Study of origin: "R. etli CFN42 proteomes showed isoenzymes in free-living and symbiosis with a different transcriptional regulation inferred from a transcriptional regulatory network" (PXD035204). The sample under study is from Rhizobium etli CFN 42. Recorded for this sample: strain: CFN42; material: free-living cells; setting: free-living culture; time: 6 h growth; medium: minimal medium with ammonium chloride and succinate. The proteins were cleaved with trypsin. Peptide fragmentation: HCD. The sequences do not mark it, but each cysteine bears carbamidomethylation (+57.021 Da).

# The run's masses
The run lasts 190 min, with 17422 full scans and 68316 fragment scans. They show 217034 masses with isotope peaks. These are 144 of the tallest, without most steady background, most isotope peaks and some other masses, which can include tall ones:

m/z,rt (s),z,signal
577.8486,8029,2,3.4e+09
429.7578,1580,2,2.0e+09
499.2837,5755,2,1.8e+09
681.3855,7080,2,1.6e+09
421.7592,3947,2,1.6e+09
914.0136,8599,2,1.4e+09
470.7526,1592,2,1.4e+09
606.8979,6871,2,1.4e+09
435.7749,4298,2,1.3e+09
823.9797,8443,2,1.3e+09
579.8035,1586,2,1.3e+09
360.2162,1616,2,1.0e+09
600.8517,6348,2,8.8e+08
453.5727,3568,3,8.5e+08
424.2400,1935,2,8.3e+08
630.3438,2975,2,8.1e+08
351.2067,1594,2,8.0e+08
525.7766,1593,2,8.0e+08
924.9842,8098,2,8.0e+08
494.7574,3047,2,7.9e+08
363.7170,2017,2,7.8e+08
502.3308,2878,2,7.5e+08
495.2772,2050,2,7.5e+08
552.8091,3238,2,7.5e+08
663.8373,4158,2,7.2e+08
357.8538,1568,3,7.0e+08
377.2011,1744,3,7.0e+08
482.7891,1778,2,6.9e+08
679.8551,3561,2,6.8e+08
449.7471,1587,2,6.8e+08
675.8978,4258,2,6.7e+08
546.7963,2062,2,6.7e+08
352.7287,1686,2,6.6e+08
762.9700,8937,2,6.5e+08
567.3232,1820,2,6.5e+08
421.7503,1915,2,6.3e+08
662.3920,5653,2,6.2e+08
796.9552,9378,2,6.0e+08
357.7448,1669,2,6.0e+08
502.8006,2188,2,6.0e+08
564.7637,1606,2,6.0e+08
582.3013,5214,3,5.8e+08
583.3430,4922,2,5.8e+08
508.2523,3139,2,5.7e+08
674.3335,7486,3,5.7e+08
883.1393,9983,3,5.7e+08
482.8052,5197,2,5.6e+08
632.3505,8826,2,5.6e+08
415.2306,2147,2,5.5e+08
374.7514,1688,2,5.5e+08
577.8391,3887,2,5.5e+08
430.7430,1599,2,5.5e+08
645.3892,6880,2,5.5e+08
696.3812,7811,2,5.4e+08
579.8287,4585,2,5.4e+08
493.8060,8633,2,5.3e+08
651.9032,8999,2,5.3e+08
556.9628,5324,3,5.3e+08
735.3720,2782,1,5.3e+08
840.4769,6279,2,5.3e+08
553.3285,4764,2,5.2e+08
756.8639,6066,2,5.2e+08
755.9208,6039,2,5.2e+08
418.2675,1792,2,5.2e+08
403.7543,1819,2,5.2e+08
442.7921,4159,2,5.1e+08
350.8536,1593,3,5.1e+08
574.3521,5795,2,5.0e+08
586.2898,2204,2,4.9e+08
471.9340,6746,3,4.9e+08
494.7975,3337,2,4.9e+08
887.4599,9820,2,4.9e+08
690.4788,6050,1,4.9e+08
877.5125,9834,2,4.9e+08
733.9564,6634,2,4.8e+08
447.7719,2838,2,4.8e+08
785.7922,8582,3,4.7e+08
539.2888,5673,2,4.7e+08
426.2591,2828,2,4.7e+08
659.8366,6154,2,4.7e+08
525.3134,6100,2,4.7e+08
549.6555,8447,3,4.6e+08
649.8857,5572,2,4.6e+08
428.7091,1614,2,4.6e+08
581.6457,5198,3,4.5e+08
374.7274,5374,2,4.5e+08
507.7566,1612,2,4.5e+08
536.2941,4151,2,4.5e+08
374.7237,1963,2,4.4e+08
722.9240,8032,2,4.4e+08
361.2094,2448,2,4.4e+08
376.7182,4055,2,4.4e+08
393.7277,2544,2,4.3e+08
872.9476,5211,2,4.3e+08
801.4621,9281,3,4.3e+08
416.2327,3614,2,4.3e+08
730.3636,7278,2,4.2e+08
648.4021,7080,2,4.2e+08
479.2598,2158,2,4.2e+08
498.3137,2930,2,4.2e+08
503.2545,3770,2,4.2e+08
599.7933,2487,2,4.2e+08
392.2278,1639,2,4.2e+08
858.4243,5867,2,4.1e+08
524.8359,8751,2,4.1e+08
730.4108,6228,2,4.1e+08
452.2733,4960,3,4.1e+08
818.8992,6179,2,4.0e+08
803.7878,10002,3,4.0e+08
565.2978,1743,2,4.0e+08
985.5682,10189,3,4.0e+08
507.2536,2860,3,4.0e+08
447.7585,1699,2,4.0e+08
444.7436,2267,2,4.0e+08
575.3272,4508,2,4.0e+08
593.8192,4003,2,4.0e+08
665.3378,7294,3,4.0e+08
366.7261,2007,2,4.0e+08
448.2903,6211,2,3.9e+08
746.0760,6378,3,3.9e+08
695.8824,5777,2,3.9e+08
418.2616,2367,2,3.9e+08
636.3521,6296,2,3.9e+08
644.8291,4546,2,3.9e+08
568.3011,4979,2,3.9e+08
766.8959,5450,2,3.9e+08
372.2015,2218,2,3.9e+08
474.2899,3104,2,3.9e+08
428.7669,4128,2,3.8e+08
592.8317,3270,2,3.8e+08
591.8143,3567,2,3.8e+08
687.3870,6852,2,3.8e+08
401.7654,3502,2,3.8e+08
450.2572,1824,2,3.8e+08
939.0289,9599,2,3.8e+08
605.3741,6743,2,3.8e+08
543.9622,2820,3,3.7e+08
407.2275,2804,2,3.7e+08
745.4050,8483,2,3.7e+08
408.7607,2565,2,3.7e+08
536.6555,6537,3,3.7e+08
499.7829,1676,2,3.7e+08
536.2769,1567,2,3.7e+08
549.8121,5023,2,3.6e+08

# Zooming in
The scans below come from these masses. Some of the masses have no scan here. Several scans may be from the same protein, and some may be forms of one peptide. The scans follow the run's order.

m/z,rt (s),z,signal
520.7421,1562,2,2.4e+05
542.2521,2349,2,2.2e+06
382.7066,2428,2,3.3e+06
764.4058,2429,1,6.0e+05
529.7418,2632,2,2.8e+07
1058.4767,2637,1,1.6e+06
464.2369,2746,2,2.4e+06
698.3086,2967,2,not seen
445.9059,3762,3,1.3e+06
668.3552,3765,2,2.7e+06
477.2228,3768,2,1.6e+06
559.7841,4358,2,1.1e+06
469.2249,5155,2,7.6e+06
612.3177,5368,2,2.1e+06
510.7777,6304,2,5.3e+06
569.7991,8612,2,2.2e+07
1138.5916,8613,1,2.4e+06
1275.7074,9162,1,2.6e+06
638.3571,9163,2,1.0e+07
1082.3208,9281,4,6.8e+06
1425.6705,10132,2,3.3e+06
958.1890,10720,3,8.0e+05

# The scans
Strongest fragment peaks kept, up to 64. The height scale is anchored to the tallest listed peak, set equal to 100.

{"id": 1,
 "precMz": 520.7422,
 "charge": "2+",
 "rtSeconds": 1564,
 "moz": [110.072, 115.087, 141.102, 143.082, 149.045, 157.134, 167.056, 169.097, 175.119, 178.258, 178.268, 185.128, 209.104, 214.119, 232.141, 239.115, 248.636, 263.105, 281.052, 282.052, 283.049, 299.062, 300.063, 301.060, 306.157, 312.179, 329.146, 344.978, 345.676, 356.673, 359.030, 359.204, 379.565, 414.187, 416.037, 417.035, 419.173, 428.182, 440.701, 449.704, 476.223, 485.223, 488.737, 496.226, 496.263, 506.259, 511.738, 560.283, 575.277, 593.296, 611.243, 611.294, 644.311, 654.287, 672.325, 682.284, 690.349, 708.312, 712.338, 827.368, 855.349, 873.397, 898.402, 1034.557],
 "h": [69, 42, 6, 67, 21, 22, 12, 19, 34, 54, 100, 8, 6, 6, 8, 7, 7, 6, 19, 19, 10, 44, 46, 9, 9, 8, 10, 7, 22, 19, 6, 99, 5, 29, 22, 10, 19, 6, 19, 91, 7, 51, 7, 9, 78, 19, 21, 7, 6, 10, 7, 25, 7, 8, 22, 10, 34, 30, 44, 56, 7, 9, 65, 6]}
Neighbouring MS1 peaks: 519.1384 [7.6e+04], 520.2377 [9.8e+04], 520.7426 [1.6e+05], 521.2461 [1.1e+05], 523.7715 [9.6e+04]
Ranked matches: {"AAADTDHPSR": "firm"}
Fragment ions:
* 110.072 = immonium H
* 115.087 = a2
* 143.082 = b2
* 175.119 = y1
* 214.119 = b3
* 329.146 = b4
* 356.673 = y6^2
* 359.204 = y3
* 414.187 = y7^2
* 440.701 = y8-18^2
* 449.704 = y8^2
* 476.223 = y9-18^2
* 485.223 = y9^2
* 496.263 = y4
* 511.738 = prec-18^2
* 611.294 = y5
* 654.287 = a7
* 682.284 = b7
* 712.338 = y6
* 827.368 = y7
* 898.402 = y8

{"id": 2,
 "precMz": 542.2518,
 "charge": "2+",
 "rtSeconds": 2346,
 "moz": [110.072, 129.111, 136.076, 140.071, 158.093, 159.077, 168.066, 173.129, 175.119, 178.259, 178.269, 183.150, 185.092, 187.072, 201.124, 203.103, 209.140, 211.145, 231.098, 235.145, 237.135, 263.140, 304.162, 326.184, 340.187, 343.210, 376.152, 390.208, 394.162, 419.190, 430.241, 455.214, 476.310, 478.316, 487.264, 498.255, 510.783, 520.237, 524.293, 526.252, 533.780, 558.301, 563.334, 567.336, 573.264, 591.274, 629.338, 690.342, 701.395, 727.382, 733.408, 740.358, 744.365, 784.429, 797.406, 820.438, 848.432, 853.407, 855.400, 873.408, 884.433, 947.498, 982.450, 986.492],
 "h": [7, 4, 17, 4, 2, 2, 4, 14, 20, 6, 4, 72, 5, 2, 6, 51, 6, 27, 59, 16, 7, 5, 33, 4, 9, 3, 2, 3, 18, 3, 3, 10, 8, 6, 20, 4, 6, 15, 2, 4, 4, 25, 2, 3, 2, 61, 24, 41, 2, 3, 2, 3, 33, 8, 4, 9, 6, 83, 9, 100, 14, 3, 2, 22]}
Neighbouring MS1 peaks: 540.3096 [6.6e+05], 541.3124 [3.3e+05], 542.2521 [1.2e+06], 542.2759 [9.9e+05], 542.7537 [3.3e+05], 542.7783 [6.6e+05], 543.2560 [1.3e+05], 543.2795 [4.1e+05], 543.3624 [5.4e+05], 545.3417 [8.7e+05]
Ranked matches: {"TEYVATDER": "firm"}
Fragment ions:
* 136.076 = immonium Y
* 158.093 = y1-17
* 175.119 = y1
* 203.103 = a2
* 231.098 = b2
* 235.145 = internal YV-28
* 263.140 = internal YV
* 304.162 = y2
* 376.152 = b3-18
* 394.162 = b3
* 419.190 = y3
* 520.237 = y4
* 573.264 = y5-18
* 591.274 = y5
* 690.342 = y6
* 853.407 = y7
* 982.450 = y8

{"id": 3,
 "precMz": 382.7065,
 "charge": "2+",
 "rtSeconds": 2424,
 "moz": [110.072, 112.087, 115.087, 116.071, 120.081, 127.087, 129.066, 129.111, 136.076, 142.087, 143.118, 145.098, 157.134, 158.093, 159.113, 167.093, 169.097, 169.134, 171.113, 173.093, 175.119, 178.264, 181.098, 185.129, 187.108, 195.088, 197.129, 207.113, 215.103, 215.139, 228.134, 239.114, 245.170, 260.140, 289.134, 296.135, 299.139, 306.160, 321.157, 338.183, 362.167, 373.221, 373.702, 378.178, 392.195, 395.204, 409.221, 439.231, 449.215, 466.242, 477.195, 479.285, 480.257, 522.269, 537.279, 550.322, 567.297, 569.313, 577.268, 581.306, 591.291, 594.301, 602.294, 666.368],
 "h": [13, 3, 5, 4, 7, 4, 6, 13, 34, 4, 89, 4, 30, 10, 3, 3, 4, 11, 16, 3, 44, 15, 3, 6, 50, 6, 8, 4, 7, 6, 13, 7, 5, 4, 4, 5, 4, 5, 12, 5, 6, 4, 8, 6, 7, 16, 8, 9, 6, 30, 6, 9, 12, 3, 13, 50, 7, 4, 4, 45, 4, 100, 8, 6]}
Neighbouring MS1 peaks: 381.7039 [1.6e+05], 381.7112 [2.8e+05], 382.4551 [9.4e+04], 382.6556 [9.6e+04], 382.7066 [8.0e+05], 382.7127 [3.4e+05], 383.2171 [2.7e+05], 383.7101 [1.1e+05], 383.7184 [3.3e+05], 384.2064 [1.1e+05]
Ranked matches: {"GLGAAGYR": "firm"}
Fragment ions:
* 112.087 = immonium R-17
* 129.066 = internal GA
* 136.076 = immonium Y
* 143.118 = a2
* 158.093 = y1-17
* 171.113 = b2
* 175.119 = y1
* 228.134 = b3
* 321.157 = y2-17
* 338.183 = y2
* 373.702 = prec-18^2
* 378.178 = y3-17
* 395.204 = y3
* 409.221 = b6-18
* 449.215 = y4-17
* 466.242 = y4
* 537.279 = y5
* 577.268 = y6-17
* 594.301 = y6

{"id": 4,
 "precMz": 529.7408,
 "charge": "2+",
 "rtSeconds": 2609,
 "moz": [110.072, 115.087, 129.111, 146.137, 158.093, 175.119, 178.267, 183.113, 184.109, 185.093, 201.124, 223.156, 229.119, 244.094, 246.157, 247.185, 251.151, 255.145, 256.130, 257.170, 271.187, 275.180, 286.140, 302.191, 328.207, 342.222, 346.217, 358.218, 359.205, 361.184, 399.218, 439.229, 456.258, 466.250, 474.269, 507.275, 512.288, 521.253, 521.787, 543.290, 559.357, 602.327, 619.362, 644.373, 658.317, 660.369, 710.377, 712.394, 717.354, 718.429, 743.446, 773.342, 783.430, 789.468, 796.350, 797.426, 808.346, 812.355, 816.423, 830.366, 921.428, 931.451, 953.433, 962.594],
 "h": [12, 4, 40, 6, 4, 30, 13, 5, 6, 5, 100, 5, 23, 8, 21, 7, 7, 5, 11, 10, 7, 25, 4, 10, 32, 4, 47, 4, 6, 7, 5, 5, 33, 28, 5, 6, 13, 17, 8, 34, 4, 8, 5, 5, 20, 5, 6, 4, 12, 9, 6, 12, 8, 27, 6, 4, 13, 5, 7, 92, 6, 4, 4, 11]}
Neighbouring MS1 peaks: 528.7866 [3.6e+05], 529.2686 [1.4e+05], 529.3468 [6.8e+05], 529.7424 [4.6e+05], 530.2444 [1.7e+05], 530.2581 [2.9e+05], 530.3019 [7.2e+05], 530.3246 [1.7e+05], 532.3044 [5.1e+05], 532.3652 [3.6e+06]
Ranked matches: {"DLGDDSPPSR": "firm"}
Fragment ions:
* 158.093 = y1-17
* 175.119 = y1
* 185.093 = internal SP
* 201.124 = a2
* 229.119 = b2
* 286.140 = b3
* 359.205 = y3
* 439.229 = y4-17
* 456.258 = y4
* 543.290 = y5
* 658.317 = y6
* 773.342 = y7
* 812.355 = y8-18
* 830.366 = y8

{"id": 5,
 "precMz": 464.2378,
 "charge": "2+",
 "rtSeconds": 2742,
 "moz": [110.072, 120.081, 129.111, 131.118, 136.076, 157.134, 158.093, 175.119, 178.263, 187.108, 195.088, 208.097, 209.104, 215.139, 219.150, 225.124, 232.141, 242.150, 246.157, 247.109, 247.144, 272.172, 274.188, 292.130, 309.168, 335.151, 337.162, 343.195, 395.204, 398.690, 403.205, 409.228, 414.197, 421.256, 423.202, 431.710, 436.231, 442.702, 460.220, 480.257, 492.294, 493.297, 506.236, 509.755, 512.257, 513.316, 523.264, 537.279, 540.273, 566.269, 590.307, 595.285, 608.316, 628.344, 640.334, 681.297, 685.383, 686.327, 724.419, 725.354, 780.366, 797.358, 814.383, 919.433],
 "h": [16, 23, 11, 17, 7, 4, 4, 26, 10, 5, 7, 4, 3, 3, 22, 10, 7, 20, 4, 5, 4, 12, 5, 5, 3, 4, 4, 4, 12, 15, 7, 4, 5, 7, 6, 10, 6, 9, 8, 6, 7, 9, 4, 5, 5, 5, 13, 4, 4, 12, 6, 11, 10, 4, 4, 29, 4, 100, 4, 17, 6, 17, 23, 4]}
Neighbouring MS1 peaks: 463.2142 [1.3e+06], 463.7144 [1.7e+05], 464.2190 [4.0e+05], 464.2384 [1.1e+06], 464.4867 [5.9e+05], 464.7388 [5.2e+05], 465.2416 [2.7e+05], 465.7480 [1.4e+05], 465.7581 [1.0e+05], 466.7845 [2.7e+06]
Ranked matches: {"IQYQYGR": "firm"}
Fragment ions:
* 136.076 = immonium Y
* 158.093 = y1-17
* 175.119 = y1
* 225.124 = b2-17
* 232.141 = y2
* 242.150 = b2
* 335.151 = y5-17^2
* 395.204 = y3
* 506.236 = y4-17
* 523.264 = y4
* 686.327 = y5
* 797.358 = y6-17
* 814.383 = y6

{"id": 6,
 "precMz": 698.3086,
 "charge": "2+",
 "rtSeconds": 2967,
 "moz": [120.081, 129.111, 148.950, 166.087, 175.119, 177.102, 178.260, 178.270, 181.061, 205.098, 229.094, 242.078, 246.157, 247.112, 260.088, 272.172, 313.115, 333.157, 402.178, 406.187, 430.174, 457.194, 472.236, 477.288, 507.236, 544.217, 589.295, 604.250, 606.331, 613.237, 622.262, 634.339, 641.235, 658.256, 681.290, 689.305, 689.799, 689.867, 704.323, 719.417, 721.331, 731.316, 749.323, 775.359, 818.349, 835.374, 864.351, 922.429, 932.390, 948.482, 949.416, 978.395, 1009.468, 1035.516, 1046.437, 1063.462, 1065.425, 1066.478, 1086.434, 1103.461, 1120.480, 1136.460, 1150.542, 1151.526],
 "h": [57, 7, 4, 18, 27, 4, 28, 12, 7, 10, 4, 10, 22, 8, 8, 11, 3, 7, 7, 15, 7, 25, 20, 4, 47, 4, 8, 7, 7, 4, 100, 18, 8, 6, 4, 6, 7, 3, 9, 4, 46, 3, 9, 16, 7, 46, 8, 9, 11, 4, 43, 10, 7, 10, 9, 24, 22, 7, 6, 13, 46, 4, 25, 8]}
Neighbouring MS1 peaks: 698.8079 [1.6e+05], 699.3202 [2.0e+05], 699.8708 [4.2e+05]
Ranked matches: {"AGFGNNNVDTCAR": "firm"}
Fragment ions:
* 120.081 = immonium F
* 175.119 = y1
* 177.102 = internal GF-28
* 205.098 = internal GF
* 229.094 = internal NN
* 246.157 = y2
* 333.157 = b4
* 406.187 = y3
* 430.174 = b5-17
* 507.236 = y4
* 544.217 = b6-17
* 604.250 = y5-18
* 622.262 = y5
* 658.256 = b7-17
* 689.305 = prec-18^2
* 689.799 = prec-17^2
* 721.331 = y6
* 818.349 = y7-17
* 835.374 = y7
* 932.390 = y8-17
* 949.416 = y8
* 1046.437 = y9-17
* 1063.462 = y9
* 1103.461 = y10-17
* 1120.480 = y10

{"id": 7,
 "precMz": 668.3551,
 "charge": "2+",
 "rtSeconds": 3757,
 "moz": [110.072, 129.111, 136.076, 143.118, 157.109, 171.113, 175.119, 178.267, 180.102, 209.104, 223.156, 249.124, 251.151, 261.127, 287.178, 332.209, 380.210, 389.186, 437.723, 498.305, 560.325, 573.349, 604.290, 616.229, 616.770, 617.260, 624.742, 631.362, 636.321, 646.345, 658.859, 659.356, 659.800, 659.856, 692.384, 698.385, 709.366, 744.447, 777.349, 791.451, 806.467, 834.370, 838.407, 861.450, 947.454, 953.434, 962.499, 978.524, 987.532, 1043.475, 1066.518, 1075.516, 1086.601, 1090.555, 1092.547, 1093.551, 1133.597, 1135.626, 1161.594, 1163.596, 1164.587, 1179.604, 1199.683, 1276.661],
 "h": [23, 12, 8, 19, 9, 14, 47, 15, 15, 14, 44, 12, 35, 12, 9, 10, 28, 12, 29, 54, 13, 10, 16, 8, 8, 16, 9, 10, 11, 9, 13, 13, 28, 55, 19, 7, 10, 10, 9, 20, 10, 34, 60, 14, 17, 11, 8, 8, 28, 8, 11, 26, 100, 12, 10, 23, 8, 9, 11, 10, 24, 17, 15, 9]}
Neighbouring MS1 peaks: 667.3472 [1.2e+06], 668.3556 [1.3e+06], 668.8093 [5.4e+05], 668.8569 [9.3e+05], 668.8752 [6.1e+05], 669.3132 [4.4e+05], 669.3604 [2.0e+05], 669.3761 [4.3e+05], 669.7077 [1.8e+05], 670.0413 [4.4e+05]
Ranked matches: {"RLIDEAYTQAR": "firm"}
Fragment ions:
* 136.076 = immonium Y
* 157.109 = y1-18
* 175.119 = y1
* 498.305 = b4
* 659.356 = prec-18^2
* 698.385 = b6
* 709.366 = y6
* 838.407 = y7
* 861.450 = b7
* 953.434 = y8
* 962.499 = b8
* 1066.518 = y9
* 1090.555 = b9
* 1133.597 = a10
* 1161.594 = b10
* 1179.604 = y10
Further peaks fit a co-eluting peptide: IM(+15.99)QLGFSHACR [z=2] - b2 261.127, b3 389.186, y6 777.349, y7 834.370, y8 947.454, y9 1075.516

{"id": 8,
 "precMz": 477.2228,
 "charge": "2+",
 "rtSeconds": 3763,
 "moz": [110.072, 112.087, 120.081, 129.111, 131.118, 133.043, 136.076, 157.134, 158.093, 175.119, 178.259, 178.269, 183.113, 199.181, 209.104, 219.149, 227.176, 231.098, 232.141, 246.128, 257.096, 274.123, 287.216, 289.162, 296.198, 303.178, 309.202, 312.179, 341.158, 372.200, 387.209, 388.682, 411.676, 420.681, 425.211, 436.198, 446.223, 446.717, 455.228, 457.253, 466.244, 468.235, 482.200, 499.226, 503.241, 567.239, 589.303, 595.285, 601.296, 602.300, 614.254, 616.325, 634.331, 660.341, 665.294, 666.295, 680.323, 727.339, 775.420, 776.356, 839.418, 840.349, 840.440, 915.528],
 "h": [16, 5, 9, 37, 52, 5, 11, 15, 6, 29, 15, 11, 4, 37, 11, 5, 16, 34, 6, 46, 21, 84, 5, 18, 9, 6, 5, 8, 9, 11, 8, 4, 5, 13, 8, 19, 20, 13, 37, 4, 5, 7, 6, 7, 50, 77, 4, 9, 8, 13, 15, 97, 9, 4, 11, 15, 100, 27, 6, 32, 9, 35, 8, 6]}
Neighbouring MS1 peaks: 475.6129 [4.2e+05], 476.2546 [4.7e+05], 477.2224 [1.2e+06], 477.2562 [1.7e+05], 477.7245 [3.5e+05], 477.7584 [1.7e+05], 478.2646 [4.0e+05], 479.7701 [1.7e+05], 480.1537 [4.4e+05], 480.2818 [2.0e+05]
Ranked matches: {"LCIMM(+15.99)GGR": "firm"}
Fragment ions:
* 112.087 = immonium R-17
* 133.043 = immonium C(cam)
* 158.093 = y1-17
* 175.119 = y1
* 232.141 = y2
* 246.128 = a2
* 274.123 = b2
* 289.162 = y3
* 372.200 = y4-64
* 387.209 = b3
* 388.682 = y7-64^2
* 420.681 = y7^2
* 436.198 = y4
* 503.241 = y5-64
* 567.239 = y5
* 616.325 = y6-64
* 680.323 = y6
* 776.356 = y7-64
* 840.349 = y7

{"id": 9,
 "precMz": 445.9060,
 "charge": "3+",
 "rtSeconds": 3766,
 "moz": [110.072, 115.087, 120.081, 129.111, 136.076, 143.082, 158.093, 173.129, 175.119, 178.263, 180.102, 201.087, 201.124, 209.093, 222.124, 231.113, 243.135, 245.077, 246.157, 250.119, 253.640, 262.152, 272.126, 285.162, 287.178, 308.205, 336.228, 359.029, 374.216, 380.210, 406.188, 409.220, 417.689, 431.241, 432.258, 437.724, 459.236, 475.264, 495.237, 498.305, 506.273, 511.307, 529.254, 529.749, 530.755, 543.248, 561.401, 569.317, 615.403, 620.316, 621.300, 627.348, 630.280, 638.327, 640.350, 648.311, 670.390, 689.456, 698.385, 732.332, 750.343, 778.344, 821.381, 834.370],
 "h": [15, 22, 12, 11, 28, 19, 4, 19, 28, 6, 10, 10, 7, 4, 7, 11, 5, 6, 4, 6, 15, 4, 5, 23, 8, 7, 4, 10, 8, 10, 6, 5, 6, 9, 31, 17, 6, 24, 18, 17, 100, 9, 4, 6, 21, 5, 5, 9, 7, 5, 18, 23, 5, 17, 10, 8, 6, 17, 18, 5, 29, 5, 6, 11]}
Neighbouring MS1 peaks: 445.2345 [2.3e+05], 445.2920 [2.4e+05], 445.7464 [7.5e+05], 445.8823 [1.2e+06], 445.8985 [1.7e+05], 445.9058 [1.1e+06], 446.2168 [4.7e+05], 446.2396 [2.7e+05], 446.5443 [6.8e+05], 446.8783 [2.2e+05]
The same neutral mass as scan 7, at another charge and at about the same time. Shared peaks include scan 7's b4, b6 and y1.
Ranked matches: {"RLIDEAYTQAR": "firm"}
Fragment ions:
* 136.076 = immonium Y
* 158.093 = y1-17
* 175.119 = y1
* 246.157 = y2
* 374.216 = y3
* 475.264 = y4
* 498.305 = b4
* 620.316 = y5-18
* 621.300 = y5-17
* 627.348 = b5
* 638.327 = y5
* 670.390 = a6
* 698.385 = b6
* 821.381 = y7-17
Further peaks fit a co-eluting peptide: IM(+15.99)QLGFSHACR [z=3] - y3 406.188, y4 543.248, y5 630.280, y7 834.370

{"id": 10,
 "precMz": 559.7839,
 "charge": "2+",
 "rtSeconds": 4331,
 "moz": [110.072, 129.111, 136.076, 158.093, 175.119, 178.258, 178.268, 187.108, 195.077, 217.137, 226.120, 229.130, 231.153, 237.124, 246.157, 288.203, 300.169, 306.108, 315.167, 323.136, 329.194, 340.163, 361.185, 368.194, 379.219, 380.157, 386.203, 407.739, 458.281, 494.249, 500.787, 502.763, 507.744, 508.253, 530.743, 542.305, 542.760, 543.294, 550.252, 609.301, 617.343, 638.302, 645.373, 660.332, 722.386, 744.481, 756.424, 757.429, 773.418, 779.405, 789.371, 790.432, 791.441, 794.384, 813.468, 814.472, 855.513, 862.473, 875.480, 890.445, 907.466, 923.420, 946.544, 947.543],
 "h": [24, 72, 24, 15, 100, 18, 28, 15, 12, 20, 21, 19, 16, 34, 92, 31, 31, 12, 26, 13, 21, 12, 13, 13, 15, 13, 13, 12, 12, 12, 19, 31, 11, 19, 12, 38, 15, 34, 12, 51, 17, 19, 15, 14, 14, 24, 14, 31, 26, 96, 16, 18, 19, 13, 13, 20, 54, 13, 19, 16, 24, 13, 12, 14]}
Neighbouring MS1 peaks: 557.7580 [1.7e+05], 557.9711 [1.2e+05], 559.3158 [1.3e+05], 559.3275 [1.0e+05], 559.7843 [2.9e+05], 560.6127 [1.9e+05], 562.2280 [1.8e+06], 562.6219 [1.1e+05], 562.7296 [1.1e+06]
Ranked matches: {"NPQGITFDAR": "firm"}
Fragment ions:
* 158.093 = y1-17
* 175.119 = y1
* 195.077 = b2-17
* 229.130 = y2-17
* 246.157 = y2
* 323.136 = b3-17
* 340.163 = b3
* 361.185 = y3
* 380.157 = b4-17
* 494.249 = y9-17^2
* 502.763 = y9^2
* 508.253 = y4
* 609.301 = y5
* 722.386 = y6
* 779.405 = y7
* 890.445 = y8-17
* 907.466 = y8

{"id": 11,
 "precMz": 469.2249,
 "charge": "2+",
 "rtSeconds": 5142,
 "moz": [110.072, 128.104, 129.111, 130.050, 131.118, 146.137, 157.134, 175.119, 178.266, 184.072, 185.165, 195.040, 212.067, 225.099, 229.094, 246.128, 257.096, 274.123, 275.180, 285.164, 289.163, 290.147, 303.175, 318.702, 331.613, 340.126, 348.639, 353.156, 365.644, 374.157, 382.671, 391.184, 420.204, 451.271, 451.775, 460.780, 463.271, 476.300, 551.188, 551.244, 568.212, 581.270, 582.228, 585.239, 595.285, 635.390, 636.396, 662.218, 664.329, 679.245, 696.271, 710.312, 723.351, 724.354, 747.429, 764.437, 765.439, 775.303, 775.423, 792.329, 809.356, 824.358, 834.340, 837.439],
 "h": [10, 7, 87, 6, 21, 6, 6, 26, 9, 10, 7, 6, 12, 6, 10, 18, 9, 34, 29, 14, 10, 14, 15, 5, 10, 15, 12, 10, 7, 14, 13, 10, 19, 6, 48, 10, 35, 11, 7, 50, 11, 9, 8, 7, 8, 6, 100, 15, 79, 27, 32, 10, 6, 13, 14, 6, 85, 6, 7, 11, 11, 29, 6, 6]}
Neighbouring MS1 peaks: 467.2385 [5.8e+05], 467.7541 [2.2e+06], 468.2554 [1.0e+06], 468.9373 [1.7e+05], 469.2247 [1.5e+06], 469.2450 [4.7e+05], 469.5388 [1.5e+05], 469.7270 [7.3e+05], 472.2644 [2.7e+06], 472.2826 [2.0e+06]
Compared with scan 8, the neutral mass is about 16.00 Da lighter. The peaks in common include scan 8's b2, y1 and y3. Moved by the same mass: scan 8's y4 to 420.204, y5 to 551.244, y6 to 664.329, y7 to 824.358.
Ranked matches: {"LCIMMGGR": "firm"}
Fragment ions:
* 175.119 = y1
* 246.128 = a2
* 274.123 = b2
* 289.163 = y3
* 420.204 = y4
* 551.244 = y5
* 664.329 = y6
* 824.358 = y7

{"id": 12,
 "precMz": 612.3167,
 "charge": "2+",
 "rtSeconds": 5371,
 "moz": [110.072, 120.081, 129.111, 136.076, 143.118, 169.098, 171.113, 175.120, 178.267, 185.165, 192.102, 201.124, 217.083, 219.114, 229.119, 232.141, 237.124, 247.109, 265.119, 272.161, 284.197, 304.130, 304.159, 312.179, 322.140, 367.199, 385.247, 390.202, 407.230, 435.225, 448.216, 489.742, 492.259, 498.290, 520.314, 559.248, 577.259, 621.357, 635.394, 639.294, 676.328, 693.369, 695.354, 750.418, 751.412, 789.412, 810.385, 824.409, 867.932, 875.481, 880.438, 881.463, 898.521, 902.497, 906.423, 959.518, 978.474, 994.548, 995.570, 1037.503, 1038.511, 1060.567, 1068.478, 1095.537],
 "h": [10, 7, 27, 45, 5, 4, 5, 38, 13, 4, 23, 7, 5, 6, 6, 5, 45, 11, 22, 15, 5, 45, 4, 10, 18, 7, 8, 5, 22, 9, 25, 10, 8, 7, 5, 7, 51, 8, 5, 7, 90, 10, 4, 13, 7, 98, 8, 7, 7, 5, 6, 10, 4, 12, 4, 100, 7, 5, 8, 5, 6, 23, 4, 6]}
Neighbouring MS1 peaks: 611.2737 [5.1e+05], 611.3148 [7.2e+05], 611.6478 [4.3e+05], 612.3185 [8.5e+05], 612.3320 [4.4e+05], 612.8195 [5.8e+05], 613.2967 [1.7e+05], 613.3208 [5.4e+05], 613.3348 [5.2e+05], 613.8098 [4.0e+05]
Ranked matches: {"YTGLLVESADR": "firm"}
Fragment ions:
* 136.076 = immonium Y
* 143.118 = internal GL-28
* 171.113 = internal GL
* 175.120 = y1
* 201.124 = internal VE-28
* 217.083 = internal ES
* 229.119 = internal VE
* 237.124 = a2
* 247.109 = b2-18
* 265.119 = b2
* 272.161 = internal TGL
* 284.197 = internal GLL
* 304.130 = b3-18
* 322.140 = b3
* 385.247 = internal TGLL
* 407.230 = a4
* 435.225 = b4
* 448.216 = y4
* 559.248 = y5-18
* 577.259 = y5
* 676.328 = y6
* 789.412 = y7
* 902.497 = y8
* 959.518 = y9
* 1060.567 = y10

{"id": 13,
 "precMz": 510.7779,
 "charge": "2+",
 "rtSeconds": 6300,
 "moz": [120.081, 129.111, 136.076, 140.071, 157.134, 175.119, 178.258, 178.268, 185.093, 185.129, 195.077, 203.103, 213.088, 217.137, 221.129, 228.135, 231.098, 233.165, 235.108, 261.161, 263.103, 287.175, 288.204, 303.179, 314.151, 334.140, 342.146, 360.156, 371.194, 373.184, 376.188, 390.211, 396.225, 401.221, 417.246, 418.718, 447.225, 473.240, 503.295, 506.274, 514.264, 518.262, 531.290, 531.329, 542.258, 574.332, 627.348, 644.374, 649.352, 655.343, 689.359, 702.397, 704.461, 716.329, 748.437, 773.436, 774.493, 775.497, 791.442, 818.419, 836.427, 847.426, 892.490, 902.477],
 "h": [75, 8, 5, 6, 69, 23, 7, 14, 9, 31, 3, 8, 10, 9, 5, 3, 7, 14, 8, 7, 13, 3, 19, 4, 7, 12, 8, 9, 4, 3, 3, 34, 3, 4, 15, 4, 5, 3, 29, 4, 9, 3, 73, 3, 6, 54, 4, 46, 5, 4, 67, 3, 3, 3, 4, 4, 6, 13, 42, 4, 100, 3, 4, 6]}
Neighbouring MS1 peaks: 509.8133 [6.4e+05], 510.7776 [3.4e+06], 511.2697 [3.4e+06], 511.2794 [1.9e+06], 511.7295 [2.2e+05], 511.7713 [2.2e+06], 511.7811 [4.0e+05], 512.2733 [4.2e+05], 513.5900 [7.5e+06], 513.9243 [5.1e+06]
Ranked matches: {"ALFDAISQR": "firm"}
Fragment ions:
* 120.081 = immonium F
* 157.134 = a2
* 175.119 = y1
* 185.129 = b2
* 233.165 = internal LF-28
* 235.108 = internal FD-28
* 261.161 = internal LF
* 263.103 = internal FD
* 303.179 = y2
* 334.140 = internal FDA
* 373.184 = y3-17
* 376.188 = internal LFD
* 390.211 = y3
* 418.718 = y7^2
* 447.225 = b4
* 503.295 = y4
* 518.262 = b5
* 574.332 = y5
* 689.359 = y6
* 818.419 = y7-18
* 836.427 = y7
Further peaks fit a co-eluting peptide: ETFLNELR [z=2] - b2 231.098, y2 288.204, y3 417.246, y4 531.290, y5 644.374, y6 791.442, b7 847.426, y7 892.490

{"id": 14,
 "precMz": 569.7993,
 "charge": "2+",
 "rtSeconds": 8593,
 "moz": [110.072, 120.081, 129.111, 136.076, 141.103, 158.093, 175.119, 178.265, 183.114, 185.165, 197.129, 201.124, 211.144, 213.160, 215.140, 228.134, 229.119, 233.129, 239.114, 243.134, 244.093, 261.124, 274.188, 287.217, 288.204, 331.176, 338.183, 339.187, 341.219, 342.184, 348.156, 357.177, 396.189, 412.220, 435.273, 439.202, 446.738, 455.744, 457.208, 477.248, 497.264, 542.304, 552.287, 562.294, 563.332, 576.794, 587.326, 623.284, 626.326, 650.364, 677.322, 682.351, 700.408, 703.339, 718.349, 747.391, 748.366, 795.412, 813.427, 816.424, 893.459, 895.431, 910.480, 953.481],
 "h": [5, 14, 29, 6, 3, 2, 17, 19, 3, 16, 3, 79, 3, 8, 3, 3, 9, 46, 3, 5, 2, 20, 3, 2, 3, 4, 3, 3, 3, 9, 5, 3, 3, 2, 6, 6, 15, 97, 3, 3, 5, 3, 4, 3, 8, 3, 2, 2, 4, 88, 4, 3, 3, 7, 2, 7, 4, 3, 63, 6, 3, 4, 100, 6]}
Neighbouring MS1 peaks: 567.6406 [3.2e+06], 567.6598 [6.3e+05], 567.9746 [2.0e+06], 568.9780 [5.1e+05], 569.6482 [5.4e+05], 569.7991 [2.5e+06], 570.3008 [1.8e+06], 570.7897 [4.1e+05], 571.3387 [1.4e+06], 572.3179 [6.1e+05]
Ranked matches: {"DIPYSQFLR": "firm"}
Fragment ions:
* 120.081 = immonium F
* 136.076 = immonium Y
* 158.093 = y1-17
* 175.119 = y1
* 201.124 = a2
* 211.144 = internal IP
* 229.119 = b2
* 233.129 = internal PY-28
* 261.124 = internal PY
* 288.204 = y2
* 348.156 = internal PYS
* 435.273 = y3
* 446.738 = y7-18^2
* 455.744 = y7^2
* 563.332 = y4
* 623.284 = internal PYSQF
* 650.364 = y5
* 795.412 = y6-18
* 813.427 = y6
* 893.459 = y7-17
* 910.480 = y7

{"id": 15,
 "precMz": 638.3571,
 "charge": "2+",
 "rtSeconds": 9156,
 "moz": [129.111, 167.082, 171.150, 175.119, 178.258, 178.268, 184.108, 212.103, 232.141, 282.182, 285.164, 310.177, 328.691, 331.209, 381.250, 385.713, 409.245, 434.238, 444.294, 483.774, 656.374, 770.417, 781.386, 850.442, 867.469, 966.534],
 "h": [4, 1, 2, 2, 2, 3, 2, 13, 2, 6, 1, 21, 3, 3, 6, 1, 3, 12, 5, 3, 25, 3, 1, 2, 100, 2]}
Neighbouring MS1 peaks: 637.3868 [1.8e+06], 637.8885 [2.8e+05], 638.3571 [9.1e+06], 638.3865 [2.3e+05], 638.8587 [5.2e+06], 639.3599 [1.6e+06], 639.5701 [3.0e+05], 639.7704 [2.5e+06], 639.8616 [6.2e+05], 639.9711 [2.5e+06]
Ranked matches: {"(-17.03)-QVVVPNPDIVGR": "firm"}
Fragment ions:
* 175.119 = y1
* 184.108 = internal PN-28
* 212.103 = internal PN
* 232.141 = y2
* 282.182 = a3
* 310.177 = b3
* 328.691 = y6^2
* 331.209 = y3
* 381.250 = a4
* 385.713 = y7^2
* 409.245 = b4
* 434.238 = y8^2
* 444.294 = y4
* 483.774 = y9^2
* 656.374 = y6
* 770.417 = y7
* 850.442 = y8-17
* 867.469 = y8
* 966.534 = y9

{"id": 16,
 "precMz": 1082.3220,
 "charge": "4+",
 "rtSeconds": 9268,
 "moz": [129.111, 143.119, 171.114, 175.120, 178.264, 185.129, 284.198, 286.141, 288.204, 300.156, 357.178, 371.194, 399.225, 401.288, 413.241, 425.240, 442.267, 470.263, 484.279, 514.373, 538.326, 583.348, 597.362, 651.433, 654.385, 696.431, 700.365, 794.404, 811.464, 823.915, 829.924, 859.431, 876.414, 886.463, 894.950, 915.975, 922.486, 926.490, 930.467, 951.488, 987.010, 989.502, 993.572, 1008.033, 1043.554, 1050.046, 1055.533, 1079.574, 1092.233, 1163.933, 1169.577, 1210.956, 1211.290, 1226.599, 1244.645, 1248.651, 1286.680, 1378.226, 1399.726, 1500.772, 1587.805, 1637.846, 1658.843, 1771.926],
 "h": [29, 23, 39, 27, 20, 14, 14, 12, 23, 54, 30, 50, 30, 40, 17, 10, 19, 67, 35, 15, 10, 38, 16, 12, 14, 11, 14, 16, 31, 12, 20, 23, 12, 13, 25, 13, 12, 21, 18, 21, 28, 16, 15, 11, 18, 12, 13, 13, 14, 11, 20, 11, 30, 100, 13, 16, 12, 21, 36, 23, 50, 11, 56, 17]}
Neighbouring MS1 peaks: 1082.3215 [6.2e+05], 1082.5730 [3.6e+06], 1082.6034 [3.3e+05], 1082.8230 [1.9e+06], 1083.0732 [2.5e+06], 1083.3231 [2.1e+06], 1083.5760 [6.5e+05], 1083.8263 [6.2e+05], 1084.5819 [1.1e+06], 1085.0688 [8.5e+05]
Ranked matches: not identified

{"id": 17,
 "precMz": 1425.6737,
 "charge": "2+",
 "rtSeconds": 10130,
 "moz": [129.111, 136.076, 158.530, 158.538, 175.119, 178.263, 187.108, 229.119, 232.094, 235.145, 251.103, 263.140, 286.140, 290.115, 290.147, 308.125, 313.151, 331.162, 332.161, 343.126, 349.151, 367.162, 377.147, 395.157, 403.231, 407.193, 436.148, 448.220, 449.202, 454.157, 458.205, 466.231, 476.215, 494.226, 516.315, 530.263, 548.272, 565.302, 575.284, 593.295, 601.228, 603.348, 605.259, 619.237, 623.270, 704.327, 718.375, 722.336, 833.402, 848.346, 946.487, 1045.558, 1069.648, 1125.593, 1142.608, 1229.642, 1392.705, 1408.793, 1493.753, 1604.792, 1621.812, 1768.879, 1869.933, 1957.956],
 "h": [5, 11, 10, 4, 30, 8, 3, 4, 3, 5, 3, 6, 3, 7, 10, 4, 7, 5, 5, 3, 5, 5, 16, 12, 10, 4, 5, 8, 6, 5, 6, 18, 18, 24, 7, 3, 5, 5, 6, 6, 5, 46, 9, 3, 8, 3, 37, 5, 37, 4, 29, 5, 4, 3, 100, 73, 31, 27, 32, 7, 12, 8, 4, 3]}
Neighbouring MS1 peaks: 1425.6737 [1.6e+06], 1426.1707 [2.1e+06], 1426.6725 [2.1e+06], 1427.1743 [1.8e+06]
Ranked matches: {"VSGSYVEN(+0.98)GSTFQTYSPVIDDSLLDR": "good"}
Fragment ions:
* 136.076 = immonium Y
* 175.119 = y1
* 187.108 = b2
* 229.119 = internal VE
* 232.094 = internal SGS
* 235.145 = internal YV-28
* 251.103 = internal SY
* 263.140 = internal YV
* 290.115 = internal GSY-18
* 290.147 = y2
* 308.125 = internal GSY
* 313.151 = b4-18
* 331.162 = b4
* 395.157 = internal SGSY
* 403.231 = y3
* 407.193 = internal GSYV
* 449.202 = internal TYSP
* 466.231 = a5
* 476.215 = b5-18
* 494.226 = b5
* 516.315 = y4
* 565.302 = a6
* 575.284 = b6-18
* 593.295 = b6
* 603.348 = y5
* 704.327 = b7-18
* 718.375 = y6
* 722.336 = b7
* 833.402 = y7
* 946.487 = y8
* 1045.558 = y9
* 1142.608 = y10
* 1229.642 = y11
* 1392.705 = y12
* 1493.753 = y13
* 1604.792 = y14-17
* 1621.812 = y14
* 1768.879 = y15
* 1869.933 = y16

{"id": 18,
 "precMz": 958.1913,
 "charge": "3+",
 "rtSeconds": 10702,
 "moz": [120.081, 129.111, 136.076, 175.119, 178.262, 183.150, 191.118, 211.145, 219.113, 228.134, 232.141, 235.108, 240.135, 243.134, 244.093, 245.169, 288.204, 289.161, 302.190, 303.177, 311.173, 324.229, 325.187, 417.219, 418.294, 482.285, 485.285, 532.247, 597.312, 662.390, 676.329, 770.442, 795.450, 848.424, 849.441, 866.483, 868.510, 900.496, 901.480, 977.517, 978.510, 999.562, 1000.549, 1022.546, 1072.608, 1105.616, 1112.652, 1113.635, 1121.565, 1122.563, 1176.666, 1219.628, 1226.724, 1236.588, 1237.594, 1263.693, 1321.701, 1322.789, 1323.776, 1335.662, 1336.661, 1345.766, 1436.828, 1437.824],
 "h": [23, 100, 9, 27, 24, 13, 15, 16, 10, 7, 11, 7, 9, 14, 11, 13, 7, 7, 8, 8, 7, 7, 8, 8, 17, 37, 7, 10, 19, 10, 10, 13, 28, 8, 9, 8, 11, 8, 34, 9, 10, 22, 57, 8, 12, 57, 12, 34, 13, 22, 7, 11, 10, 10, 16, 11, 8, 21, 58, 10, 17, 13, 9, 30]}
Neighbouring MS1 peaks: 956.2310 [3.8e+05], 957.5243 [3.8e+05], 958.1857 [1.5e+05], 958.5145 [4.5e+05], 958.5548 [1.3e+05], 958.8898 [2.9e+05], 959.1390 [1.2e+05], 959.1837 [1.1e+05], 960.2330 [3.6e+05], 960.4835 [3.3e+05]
Ranked matches: no confident match

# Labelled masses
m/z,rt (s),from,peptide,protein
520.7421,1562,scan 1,AAADTDHPSR,Probable phosphoglycerate dehydrogenase protein (Q2KBF2)
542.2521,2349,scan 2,TEYVATDER,fdsA
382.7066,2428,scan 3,GLGAAGYR,Probable oxidoreductase protein (Q2JZK4)
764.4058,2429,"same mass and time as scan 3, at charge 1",GLGAAGYR,Probable oxidoreductase protein (Q2JZK4)
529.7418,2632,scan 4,DLGDDSPPSR,ftsH
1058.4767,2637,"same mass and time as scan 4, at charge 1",DLGDDSPPSR,ftsH
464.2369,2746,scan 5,IQYQYGR,fdsA
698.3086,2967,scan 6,AGFGNNNVDTCAR,fdsA
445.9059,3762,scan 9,RLIDEAYTQAR,ftsH
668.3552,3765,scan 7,RLIDEAYTQAR,ftsH
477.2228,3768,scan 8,LCIMM(+15.99)GGR,ftsH
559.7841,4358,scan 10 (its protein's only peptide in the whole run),NPQGITFDAR,Glucose dehydrogenase B protein (Q2K5W7) (rests on one peptide)
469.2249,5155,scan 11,LCIMMGGR,ftsH
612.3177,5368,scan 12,YTGLLVESADR,Probable phosphoglycerate dehydrogenase protein (Q2KBF2)
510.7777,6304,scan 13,ALFDAISQR,Probable oxidoreductase protein (Q2JZK4)
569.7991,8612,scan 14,DIPYSQFLR,ftsH
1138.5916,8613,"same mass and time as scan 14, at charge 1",DIPYSQFLR,ftsH
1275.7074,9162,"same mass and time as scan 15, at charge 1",(-17.03)-QVVVPNPDIVGR,ftsH
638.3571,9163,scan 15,(-17.03)-QVVVPNPDIVGR,ftsH
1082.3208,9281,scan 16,unknown,-
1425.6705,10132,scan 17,VSGSYVEN(+0.98)GSTFQTYSPVIDDSLLDR,ftsH
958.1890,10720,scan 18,unknown,-

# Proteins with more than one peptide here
- Scans 1 and 12: 2 peptides of Probable phosphoglycerate dehydrogenase protein (RHE_CH01024, Q2KBF2). These scans cover residues 876-885 and 978-988 of its 1004 residues.
- Scans 2, 5 and 6: 3 peptides of Formate dehydrogenase, alpha subunit protein (fdsA, Q2K3I3). These scans cover residues 338-344, 369-381 and 805-813 of its 959 residues.
- Scans 3 and 13: 2 peptides of Probable oxidoreductase protein (RHE_PF00089, Q2JZK4). These scans cover residues 28-35 and 76-84 of its 257 residues.
- Scans 4, 7, 8, 9, 11, 14, 15 and 17: 6 peptides of ATP-dependent zinc metalloprotease FtsH (ftsH, Q2K4M2). These scans cover residues 36-44, 61-86, 322-333, 472-479, 557-567 and 607-616 of its 643 residues.